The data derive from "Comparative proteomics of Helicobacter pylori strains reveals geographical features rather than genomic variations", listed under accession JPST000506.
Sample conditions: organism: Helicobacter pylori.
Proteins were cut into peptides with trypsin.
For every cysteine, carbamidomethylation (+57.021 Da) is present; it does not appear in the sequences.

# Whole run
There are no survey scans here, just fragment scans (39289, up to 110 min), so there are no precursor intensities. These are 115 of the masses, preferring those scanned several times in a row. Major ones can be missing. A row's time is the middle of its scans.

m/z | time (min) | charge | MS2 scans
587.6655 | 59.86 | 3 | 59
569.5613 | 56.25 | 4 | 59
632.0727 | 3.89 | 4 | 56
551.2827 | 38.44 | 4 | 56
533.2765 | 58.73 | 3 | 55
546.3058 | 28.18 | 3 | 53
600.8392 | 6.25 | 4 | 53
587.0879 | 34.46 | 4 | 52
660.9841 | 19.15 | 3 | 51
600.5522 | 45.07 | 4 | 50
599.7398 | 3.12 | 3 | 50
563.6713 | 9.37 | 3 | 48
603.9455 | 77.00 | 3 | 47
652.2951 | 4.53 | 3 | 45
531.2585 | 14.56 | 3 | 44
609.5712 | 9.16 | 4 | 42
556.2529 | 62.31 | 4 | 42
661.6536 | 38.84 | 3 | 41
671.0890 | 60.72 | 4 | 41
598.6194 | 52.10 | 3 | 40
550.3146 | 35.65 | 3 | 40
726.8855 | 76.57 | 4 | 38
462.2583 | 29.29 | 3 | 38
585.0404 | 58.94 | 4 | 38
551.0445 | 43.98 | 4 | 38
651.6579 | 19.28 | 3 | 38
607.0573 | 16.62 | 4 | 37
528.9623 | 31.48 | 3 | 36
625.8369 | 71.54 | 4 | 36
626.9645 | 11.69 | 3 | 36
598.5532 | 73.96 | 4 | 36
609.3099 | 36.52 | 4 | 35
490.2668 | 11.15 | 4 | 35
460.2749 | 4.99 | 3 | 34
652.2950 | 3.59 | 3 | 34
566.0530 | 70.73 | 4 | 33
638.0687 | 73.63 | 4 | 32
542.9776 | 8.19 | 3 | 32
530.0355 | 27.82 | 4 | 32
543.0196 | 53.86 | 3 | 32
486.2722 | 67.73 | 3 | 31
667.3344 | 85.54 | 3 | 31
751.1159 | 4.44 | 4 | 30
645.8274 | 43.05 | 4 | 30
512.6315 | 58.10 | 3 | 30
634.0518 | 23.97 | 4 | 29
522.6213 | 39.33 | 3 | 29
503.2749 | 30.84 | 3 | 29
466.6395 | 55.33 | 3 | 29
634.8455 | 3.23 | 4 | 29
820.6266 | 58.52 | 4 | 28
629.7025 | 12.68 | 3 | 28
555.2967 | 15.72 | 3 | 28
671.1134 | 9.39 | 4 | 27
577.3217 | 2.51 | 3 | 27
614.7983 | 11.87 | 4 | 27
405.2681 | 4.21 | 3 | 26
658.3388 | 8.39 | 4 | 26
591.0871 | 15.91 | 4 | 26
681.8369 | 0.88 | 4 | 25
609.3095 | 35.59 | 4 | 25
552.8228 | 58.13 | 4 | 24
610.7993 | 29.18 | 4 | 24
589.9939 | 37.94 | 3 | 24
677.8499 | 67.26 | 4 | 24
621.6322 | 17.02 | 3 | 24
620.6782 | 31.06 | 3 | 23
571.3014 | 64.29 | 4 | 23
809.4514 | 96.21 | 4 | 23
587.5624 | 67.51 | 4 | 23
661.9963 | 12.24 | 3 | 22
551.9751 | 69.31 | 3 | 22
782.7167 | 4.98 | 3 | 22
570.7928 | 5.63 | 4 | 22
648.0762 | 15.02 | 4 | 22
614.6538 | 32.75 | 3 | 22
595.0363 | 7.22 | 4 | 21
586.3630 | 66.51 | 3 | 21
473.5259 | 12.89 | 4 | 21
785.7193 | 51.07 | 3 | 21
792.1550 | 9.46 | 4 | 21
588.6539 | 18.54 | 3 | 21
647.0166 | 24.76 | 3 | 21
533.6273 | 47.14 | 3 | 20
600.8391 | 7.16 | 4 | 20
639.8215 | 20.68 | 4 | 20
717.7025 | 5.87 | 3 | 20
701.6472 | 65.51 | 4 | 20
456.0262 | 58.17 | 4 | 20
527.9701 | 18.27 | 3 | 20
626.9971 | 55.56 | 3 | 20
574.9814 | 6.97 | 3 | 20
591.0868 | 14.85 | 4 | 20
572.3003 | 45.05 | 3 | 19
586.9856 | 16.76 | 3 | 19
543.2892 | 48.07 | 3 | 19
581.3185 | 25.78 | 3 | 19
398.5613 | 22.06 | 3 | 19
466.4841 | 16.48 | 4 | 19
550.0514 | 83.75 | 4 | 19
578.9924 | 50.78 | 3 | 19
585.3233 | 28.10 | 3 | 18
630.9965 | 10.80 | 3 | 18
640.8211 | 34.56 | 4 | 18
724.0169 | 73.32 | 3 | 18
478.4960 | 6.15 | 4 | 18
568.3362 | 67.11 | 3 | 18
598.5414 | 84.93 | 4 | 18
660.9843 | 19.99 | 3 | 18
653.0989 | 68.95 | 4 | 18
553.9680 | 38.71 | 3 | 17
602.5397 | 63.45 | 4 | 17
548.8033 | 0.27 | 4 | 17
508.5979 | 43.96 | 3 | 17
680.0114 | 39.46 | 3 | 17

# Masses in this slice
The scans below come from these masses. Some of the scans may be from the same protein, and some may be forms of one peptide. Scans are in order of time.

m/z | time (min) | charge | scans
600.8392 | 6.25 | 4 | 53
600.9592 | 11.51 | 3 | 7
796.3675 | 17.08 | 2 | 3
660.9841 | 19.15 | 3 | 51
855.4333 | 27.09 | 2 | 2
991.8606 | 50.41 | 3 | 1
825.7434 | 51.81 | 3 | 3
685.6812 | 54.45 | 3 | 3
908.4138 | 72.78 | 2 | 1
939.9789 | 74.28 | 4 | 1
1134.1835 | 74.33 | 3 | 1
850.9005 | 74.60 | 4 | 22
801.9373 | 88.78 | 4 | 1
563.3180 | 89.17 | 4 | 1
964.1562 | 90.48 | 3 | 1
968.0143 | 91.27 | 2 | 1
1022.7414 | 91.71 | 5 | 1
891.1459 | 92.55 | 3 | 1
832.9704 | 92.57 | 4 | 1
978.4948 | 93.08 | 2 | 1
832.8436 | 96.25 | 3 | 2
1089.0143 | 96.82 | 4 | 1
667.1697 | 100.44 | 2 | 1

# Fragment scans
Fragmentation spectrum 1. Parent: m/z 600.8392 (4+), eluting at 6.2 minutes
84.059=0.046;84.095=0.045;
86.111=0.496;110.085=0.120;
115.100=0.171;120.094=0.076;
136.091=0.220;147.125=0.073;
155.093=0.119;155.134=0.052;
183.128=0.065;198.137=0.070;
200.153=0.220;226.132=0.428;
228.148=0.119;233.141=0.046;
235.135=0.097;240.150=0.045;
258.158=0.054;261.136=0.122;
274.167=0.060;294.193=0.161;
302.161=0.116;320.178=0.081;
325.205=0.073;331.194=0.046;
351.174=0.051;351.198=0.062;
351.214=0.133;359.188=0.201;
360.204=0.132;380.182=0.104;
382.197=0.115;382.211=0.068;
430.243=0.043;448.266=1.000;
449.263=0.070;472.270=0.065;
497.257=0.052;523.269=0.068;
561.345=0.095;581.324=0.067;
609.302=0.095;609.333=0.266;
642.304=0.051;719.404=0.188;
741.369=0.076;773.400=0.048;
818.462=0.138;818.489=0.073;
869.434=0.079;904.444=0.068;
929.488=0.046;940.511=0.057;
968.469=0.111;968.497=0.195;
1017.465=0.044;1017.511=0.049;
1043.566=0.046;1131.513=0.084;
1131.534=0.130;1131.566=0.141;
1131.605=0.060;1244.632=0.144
First choice: AIETQSSAKEKAIQAQIEGELR
ID confidence: 55%
Alternatives: another sequence or form (prob. 45%)
Fragment matches:
m/z 302.161: y5++
m/z 1043.566: y9
m/z 929.488: y17++
m/z 523.269: b10++
m/z 1244.632: b12
m/z 136.091: y2-NH3++
m/z 449.263: y8-H2O++

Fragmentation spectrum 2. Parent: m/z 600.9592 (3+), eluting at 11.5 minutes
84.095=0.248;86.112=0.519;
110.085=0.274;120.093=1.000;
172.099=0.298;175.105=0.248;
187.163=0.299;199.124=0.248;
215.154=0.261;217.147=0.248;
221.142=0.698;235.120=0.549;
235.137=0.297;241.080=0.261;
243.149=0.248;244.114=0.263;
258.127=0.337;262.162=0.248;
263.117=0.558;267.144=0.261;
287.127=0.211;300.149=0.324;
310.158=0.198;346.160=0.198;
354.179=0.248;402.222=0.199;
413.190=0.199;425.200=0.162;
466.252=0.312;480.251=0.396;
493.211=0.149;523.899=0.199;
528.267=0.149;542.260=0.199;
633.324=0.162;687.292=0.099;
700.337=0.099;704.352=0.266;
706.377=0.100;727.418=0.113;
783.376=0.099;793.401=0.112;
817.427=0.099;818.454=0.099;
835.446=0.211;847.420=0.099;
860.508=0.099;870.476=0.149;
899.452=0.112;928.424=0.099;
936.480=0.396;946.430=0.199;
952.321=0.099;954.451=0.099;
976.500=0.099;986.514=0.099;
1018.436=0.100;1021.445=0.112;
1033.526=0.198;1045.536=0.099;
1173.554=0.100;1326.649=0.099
First choice: none found

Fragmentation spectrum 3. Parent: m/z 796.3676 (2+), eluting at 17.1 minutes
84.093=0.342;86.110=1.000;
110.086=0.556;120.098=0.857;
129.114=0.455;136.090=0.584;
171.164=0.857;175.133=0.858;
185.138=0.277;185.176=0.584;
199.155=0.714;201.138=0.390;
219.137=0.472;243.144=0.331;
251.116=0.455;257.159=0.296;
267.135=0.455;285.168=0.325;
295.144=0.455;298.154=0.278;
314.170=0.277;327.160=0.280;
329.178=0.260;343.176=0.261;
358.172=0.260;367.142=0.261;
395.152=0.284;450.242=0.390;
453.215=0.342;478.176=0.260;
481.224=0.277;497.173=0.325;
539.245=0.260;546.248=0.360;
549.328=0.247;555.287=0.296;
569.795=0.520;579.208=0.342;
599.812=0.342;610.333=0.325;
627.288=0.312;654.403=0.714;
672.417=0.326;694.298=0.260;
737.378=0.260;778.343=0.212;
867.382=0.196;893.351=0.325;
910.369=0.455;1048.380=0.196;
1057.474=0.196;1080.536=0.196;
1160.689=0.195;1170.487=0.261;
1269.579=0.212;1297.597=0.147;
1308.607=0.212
First choice: none found

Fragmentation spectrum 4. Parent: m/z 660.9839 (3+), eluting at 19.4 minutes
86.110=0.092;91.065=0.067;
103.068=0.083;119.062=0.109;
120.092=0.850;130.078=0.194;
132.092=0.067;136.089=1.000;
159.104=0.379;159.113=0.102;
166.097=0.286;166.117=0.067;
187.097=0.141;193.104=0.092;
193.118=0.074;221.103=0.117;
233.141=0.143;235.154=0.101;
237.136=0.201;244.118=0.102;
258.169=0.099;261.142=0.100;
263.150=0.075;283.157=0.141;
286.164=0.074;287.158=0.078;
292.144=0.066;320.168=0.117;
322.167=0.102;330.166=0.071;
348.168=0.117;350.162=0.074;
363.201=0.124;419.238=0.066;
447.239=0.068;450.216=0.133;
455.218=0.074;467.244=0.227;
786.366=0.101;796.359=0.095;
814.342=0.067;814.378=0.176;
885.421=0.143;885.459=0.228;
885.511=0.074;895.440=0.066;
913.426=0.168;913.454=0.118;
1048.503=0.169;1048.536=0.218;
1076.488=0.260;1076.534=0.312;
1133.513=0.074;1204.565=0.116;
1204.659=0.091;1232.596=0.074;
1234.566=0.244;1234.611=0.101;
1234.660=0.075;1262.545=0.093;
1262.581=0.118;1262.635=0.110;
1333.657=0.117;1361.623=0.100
First choice: no confident match

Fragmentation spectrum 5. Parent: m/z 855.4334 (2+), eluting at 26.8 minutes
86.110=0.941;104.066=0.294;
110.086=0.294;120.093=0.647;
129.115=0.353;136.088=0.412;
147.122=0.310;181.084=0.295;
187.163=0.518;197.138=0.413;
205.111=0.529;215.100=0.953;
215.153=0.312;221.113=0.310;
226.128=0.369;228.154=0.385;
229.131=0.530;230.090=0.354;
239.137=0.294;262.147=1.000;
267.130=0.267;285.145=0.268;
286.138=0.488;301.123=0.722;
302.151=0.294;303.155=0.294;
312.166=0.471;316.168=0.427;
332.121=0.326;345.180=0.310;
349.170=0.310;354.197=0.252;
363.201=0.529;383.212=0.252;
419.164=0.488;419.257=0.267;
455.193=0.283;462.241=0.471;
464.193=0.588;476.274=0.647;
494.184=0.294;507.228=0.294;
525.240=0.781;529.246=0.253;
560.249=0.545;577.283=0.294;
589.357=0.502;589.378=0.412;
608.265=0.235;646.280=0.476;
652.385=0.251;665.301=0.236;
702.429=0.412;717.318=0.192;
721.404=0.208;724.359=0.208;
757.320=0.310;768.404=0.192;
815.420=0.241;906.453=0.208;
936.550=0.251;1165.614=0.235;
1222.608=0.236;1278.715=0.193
First choice: no reliable match

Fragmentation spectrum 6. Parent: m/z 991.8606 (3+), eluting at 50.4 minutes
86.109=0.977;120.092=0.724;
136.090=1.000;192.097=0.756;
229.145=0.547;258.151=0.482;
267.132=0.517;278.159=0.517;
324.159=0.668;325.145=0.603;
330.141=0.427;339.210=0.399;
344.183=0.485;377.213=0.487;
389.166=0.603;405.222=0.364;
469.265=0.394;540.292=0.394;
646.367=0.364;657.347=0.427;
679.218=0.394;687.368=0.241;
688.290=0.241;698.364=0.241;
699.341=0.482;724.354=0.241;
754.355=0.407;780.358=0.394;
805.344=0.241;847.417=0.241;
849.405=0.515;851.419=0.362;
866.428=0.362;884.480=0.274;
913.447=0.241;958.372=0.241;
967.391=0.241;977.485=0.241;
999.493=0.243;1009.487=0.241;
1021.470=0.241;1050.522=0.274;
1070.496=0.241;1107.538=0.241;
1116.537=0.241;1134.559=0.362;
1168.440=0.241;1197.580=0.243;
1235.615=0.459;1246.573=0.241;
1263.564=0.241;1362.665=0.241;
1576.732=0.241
First choice: no reliable match

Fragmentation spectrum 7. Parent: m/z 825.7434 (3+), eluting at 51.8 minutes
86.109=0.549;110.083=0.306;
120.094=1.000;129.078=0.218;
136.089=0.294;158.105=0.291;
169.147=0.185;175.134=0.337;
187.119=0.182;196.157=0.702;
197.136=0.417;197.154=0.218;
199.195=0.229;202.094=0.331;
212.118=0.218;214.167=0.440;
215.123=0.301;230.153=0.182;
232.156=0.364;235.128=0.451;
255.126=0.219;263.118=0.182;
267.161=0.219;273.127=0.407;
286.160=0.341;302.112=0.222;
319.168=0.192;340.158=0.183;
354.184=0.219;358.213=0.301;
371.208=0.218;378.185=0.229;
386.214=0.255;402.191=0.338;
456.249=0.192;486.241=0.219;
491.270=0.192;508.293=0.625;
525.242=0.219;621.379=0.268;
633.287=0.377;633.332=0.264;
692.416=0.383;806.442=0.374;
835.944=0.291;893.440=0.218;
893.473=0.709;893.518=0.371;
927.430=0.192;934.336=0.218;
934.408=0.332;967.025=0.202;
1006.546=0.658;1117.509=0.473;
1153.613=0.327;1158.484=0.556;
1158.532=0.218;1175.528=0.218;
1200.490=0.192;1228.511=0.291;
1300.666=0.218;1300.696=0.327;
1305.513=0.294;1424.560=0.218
First choice: QIDADFDRVDFFISNAIIYGR
ID confidence: 99%
Alternatives: none found
Fragment matches:
m/z 508.293: y4
m/z 621.379: y5
m/z 692.416: y6
m/z 806.442: y7
m/z 893.473: y8
m/z 1006.546: y9
m/z 1153.613: y10
m/z 1300.696: y11
m/z 835.944: y14++
m/z 967.025: y16++
m/z 1117.509: y19++
m/z 1175.528: b10
m/z 378.185: y3-NH3
m/z 491.270: y4-NH3
m/z 340.158: b3-NH3
m/z 525.242: b5-H2O
m/z 1158.484: b10-NH3
m/z 1305.513: b11-NH3

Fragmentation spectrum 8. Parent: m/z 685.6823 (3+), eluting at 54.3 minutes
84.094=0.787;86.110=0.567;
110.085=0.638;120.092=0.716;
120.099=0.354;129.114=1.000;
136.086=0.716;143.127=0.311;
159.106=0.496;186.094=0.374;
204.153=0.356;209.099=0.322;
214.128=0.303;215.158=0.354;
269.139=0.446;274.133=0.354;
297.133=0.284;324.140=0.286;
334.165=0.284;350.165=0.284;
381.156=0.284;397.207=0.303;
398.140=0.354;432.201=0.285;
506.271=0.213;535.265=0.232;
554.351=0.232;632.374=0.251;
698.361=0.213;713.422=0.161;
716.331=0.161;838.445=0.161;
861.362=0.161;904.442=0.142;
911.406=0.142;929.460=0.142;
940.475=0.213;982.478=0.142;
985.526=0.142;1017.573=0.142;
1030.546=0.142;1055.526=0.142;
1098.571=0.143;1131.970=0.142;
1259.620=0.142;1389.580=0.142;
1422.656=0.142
First choice: no peptide assigned

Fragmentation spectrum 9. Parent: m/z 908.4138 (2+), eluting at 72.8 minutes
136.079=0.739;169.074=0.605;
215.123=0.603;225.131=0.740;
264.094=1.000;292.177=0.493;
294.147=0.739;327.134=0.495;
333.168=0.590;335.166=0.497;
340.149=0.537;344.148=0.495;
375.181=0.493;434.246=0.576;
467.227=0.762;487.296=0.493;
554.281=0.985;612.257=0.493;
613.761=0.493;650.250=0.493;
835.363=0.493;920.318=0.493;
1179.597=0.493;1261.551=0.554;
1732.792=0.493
First choice: no confident match

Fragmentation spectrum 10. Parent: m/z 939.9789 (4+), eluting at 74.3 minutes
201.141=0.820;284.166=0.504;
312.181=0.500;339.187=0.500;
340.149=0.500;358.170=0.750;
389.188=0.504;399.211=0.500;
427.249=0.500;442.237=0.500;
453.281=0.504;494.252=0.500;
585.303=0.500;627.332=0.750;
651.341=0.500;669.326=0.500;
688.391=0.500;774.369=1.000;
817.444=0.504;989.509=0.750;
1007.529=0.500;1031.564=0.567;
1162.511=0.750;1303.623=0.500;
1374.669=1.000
First choice: EMRPIFSQNSIALELSPLEVQDIDTLEDLELAK
ID confidence: 90%
Alternatives: none found
Fragment matches:
m/z 688.391: y6
m/z 817.444: y7
m/z 1031.564: y9
m/z 627.332: b5
m/z 774.369: b6
m/z 989.509: b8
m/z 1303.623: b11
m/z 1374.669: b12
m/z 389.188: a3

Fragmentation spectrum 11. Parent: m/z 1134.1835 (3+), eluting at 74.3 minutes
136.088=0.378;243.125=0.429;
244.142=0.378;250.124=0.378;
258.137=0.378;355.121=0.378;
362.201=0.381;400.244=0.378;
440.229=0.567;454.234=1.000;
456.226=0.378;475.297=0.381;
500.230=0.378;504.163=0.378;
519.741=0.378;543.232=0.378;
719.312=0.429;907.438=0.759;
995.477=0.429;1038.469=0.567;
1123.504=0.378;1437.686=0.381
First choice: RQNEHLEMIASENYTFASVMEAMGSVLTNK
ID confidence: 60%
Alternatives: another sequence or form (prob. 40%)
Fragment matches:
m/z 362.201: y3
m/z 475.297: y4
m/z 1437.686: y14
m/z 907.438: b7
m/z 454.234: b7++
m/z 1038.469: b8
m/z 519.741: b8++

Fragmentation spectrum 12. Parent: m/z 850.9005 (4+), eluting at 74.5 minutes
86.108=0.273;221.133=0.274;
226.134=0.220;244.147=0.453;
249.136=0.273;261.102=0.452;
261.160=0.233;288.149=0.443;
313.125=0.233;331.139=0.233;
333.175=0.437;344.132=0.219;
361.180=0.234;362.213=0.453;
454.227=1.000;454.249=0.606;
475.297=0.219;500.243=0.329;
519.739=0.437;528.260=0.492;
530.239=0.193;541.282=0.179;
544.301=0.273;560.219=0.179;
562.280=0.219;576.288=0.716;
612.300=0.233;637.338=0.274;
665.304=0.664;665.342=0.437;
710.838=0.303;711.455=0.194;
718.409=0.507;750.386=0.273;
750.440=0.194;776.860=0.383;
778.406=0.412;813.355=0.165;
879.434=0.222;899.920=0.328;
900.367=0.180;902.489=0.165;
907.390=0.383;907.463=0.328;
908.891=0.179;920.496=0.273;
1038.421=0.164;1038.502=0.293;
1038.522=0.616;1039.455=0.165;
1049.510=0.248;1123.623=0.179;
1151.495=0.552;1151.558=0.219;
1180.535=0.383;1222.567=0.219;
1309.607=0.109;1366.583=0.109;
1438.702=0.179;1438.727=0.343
First choice: RQNEHLEMIASENYTFASVMEAMGSVLTNK
ID confidence: 99%
Alternatives: none found
Fragment matches:
m/z 261.160: y2
m/z 362.213: y3
m/z 475.297: y4
m/z 718.409: y7
m/z 920.496: y9
m/z 1049.510: y10
m/z 1180.535: y11
m/z 1039.455: y28+++
m/z 528.260: b4
m/z 665.304: b5
m/z 778.406: b6
m/z 907.463: b7
m/z 454.227: b7++
m/z 1038.502: b8
m/z 519.739: b8++
m/z 1151.558: b9
m/z 576.288: b9++
m/z 1222.567: b10
m/z 1309.607: b11
m/z 1438.702: b12
m/z 776.860: b13++
m/z 908.891: b15++
m/z 902.489: y9-H2O
m/z 710.838: b12-H2O++
m/z 899.920: b15-H2O++
m/z 879.434: a7

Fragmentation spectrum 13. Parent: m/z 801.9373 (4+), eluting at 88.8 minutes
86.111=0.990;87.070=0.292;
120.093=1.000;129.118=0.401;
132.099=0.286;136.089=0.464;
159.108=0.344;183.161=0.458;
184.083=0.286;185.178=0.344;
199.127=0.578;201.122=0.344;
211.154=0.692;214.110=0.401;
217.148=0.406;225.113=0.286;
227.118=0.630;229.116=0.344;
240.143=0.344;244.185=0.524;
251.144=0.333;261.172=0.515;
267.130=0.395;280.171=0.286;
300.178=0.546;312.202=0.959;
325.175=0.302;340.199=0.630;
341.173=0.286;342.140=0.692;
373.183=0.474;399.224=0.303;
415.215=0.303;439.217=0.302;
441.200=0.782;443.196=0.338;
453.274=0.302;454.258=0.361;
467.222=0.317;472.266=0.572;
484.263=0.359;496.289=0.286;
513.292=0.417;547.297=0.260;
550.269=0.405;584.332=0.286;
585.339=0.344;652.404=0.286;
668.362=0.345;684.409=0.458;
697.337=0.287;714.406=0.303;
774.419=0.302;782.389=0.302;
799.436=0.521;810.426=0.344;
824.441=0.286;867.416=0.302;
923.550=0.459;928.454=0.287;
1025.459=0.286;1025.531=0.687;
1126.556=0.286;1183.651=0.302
First choice: IVKENPEIIFIWWISPLTPEDVLNNPK
ID confidence: 90%
Alternatives: none found
Fragment matches:
m/z 472.266: y4
m/z 585.339: y5
m/z 684.409: y6
m/z 799.436: y7
m/z 928.454: y8
m/z 1025.531: y9
m/z 1126.556: y10
m/z 584.332: b5
m/z 810.426: b7
m/z 923.550: b8
m/z 1183.651: b10
m/z 340.199: y3-H2O
m/z 341.173: y3-NH3
m/z 782.389: y7-NH3
m/z 453.274: b4-NH3
m/z 399.224: int(SPLT)
m/z 441.200: int(PEDV)
m/z 484.263: int(WISP)

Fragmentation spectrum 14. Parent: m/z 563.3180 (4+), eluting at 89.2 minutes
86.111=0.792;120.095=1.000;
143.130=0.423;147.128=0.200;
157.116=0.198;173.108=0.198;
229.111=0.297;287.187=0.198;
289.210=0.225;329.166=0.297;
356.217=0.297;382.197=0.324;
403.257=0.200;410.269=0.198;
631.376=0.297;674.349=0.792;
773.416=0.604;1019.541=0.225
First choice: GLNNIYTATVLAFVVGAQEAAK
ID confidence: 60%
Alternatives: another sequence or form (prob. 40%)
Fragment matches:
m/z 674.349: y7
m/z 773.416: y8
m/z 1019.541: y10
m/z 329.166: y7-NH3++

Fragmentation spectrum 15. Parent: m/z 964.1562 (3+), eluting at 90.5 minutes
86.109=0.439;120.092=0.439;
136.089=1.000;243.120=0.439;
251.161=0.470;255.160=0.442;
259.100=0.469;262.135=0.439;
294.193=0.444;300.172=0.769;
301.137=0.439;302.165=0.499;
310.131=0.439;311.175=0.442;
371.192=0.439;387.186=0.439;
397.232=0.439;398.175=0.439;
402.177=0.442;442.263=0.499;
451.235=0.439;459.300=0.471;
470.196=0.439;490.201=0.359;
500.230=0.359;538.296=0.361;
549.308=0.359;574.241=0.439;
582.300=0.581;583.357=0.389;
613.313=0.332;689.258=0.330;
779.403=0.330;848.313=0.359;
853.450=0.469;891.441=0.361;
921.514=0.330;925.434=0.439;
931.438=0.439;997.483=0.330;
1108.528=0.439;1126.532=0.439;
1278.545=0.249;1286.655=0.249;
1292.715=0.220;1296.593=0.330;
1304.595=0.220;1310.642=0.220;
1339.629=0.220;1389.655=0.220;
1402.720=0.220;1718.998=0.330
First choice: not identified

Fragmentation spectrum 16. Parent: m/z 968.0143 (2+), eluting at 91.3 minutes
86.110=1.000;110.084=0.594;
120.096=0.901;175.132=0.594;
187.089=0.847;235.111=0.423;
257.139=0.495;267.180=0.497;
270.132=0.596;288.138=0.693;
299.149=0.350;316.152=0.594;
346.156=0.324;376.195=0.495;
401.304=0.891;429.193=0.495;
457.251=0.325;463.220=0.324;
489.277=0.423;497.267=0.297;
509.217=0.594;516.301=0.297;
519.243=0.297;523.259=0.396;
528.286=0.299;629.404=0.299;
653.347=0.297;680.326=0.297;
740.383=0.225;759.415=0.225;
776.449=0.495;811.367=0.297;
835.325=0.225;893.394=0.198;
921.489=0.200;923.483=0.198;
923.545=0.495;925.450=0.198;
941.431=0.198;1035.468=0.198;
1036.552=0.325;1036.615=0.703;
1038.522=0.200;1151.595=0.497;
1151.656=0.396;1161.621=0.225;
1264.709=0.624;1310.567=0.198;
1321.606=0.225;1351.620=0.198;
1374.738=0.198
First choice: EWVQQLDLFFIDLIR
ID confidence: 99%
Alternatives: none found
Fragment matches:
m/z 516.301: y4
m/z 629.404: y5
m/z 776.449: y6
m/z 923.545: y7
m/z 1036.615: y8
m/z 1151.656: y9
m/z 1264.709: y10
m/z 759.415: y6-NH3
m/z 1374.738: y11-H2O
m/z 288.138: a2
m/z 523.259: int(DLFF)

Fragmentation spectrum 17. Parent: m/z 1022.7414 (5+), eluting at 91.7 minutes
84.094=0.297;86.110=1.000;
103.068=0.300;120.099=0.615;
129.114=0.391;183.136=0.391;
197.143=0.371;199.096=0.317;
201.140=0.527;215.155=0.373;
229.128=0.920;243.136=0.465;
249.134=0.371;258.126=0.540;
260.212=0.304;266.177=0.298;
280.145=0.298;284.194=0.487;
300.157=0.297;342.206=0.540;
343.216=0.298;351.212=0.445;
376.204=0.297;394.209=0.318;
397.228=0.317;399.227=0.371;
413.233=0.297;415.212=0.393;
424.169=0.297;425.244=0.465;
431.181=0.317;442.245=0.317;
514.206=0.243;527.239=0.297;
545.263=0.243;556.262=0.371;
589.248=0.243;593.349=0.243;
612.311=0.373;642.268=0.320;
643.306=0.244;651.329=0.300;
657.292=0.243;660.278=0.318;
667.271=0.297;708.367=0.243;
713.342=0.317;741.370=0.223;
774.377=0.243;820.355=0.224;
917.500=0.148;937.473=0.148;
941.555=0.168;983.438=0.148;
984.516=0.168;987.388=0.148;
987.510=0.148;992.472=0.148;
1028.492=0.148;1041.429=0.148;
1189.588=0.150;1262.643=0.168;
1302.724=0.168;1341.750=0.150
First choice: not identified

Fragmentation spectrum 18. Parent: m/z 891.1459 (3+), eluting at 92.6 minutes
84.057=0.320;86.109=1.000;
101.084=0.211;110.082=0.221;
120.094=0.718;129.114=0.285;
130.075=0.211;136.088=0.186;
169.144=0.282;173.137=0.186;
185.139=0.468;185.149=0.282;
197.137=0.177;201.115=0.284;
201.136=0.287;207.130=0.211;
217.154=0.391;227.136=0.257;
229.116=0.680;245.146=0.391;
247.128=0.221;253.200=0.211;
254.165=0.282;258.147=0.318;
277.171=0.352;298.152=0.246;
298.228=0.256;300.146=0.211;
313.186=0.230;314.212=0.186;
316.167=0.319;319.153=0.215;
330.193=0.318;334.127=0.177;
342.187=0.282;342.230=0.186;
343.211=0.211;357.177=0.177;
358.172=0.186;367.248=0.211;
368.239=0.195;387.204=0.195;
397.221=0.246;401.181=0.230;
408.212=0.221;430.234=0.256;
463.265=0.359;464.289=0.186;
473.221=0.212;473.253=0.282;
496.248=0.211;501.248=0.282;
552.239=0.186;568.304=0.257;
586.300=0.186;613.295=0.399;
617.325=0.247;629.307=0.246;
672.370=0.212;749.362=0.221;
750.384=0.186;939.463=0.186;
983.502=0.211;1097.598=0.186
First choice: unknown

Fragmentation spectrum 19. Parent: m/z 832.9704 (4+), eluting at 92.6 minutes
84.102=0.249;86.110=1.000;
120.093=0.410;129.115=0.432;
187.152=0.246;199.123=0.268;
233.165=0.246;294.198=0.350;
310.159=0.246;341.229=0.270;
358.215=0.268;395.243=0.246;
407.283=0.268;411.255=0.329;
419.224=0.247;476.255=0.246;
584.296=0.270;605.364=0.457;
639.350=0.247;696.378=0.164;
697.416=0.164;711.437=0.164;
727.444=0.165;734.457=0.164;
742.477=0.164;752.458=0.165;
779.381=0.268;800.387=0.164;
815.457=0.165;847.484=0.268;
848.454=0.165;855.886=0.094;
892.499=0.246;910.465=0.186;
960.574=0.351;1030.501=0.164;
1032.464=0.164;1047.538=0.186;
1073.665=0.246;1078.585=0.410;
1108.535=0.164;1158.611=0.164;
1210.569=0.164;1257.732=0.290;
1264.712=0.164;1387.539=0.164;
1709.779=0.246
First choice: KLYSFIASPAMGFTLITGILMLLIEPTLFK
ID confidence: 40%
Alternatives: KLYSFIASPAMGFTIITGILMLLIEPTLFK (prob. 20%); another sequence or form (prob. 40%)
Fragment matches for the leading candidate:
m/z 605.364: y5
m/z 847.484: y7
m/z 960.574: y8
m/z 1073.665: y9
m/z 639.350: b5
m/z 1078.585: b10
m/z 892.499: b8-H2O
m/z 358.215: int(ILM)
m/z 419.224: int(SFIA)

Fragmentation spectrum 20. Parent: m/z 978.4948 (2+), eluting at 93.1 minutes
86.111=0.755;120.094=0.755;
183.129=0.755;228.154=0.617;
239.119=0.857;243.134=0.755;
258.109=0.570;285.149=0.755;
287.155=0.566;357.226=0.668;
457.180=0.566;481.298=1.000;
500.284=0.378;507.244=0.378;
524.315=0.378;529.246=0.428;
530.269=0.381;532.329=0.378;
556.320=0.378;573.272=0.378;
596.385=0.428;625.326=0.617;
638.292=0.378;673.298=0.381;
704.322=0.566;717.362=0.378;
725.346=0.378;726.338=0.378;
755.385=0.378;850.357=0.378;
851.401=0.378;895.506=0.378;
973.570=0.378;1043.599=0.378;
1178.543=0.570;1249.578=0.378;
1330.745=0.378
First choice: none found

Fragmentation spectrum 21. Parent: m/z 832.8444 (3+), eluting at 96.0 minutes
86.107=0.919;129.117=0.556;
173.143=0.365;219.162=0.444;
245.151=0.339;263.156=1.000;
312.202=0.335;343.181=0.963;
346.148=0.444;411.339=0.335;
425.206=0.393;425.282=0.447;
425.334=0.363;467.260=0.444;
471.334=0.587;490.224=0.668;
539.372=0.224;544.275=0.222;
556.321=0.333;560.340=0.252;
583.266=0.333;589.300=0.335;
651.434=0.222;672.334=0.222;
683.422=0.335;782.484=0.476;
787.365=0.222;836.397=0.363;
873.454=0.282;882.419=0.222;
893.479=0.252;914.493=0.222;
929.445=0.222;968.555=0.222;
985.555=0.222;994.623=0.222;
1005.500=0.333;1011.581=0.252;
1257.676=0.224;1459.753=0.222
First choice: VFNEVPTILMILIVILVVVKPF
ID confidence: 60%
Alternatives: another sequence or form (prob. 40%)
Fragment matches:
m/z 490.224: b4
m/z 589.300: b5
m/z 1257.676: b11
m/z 343.181: b3-H2O

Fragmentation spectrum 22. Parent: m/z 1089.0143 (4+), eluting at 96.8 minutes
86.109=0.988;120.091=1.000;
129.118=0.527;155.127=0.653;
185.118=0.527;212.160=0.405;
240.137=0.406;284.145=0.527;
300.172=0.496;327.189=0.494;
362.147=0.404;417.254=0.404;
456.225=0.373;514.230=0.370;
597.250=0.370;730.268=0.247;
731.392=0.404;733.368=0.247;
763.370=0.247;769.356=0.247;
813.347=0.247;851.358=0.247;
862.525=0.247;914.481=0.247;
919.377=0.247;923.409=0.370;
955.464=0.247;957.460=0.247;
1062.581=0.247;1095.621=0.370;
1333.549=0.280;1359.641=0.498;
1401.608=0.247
First choice: no peptide assigned

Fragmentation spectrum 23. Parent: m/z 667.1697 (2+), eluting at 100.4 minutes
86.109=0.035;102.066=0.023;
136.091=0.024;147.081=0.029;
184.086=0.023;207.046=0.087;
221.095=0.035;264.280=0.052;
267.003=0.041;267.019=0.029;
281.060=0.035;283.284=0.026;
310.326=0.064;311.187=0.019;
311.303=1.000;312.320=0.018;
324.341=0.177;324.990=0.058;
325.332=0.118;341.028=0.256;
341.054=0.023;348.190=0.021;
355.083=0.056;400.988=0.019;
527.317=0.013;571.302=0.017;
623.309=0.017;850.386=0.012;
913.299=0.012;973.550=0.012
First choice: unassigned

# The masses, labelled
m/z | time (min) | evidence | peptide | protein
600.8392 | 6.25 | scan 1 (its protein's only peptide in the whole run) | AIETQSSAKEKAIQAQIEGELR (uncertain) | cagI, if the peptide is right (rests on one peptide)
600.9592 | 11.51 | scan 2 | no label | -
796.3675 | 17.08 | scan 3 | no label | -
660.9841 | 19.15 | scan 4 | no label | -
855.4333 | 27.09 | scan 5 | no label | -
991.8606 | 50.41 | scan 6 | no label | -
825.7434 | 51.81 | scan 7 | QIDADFDRVDFFISNAIIYGR | Enoyl-ACP reductase (A0A1Q4N084)
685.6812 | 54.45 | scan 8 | no label | -
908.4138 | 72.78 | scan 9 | no label | -
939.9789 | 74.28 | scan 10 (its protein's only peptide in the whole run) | EMRPIFSQNSIALELSPLEVQDIDTLEDLELAK | pseF (rests on one peptide)
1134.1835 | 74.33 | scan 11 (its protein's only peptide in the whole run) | RQNEHLEMIASENYTFASVMEAMGSVLTNK (uncertain) | glyA, if the peptide is right (rests on one peptide)
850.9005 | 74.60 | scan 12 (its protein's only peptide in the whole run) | RQNEHLEMIASENYTFASVMEAMGSVLTNK | glyA (rests on one peptide)
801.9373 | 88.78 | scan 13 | IVKENPEIIFIWWISPLTPEDVLNNPK | a variant or close relative of ABC transporter substrate-binding protein (A0AAE7TS00)
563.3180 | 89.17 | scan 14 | GLNNIYTATVLAFVVGAQEAAK (uncertain) | Enoyl-ACP reductase (A0A1Q4N084), if the peptide is right
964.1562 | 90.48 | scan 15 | no label | -
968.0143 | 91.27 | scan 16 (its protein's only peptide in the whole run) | EWVQQLDLFFIDLIR | Integral membrane protein (A0A238GVR0) (rests on one peptide)
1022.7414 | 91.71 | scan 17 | no label | -
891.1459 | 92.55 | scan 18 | no label | -
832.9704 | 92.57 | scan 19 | KLYSFIASPAMGFTLITGILMLLIEPTLFK (only a guess) | Protoporphyrinogen IX oxidase (A0A6F8ES92), if the peptide is right
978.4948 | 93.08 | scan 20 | no label | -
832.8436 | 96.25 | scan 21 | VFNEVPTILMILIVILVVVKPF (uncertain) | Protoporphyrinogen IX oxidase (A0A6F8ES92), if the peptide is right
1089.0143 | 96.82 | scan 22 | no label | -
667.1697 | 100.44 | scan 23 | no label | -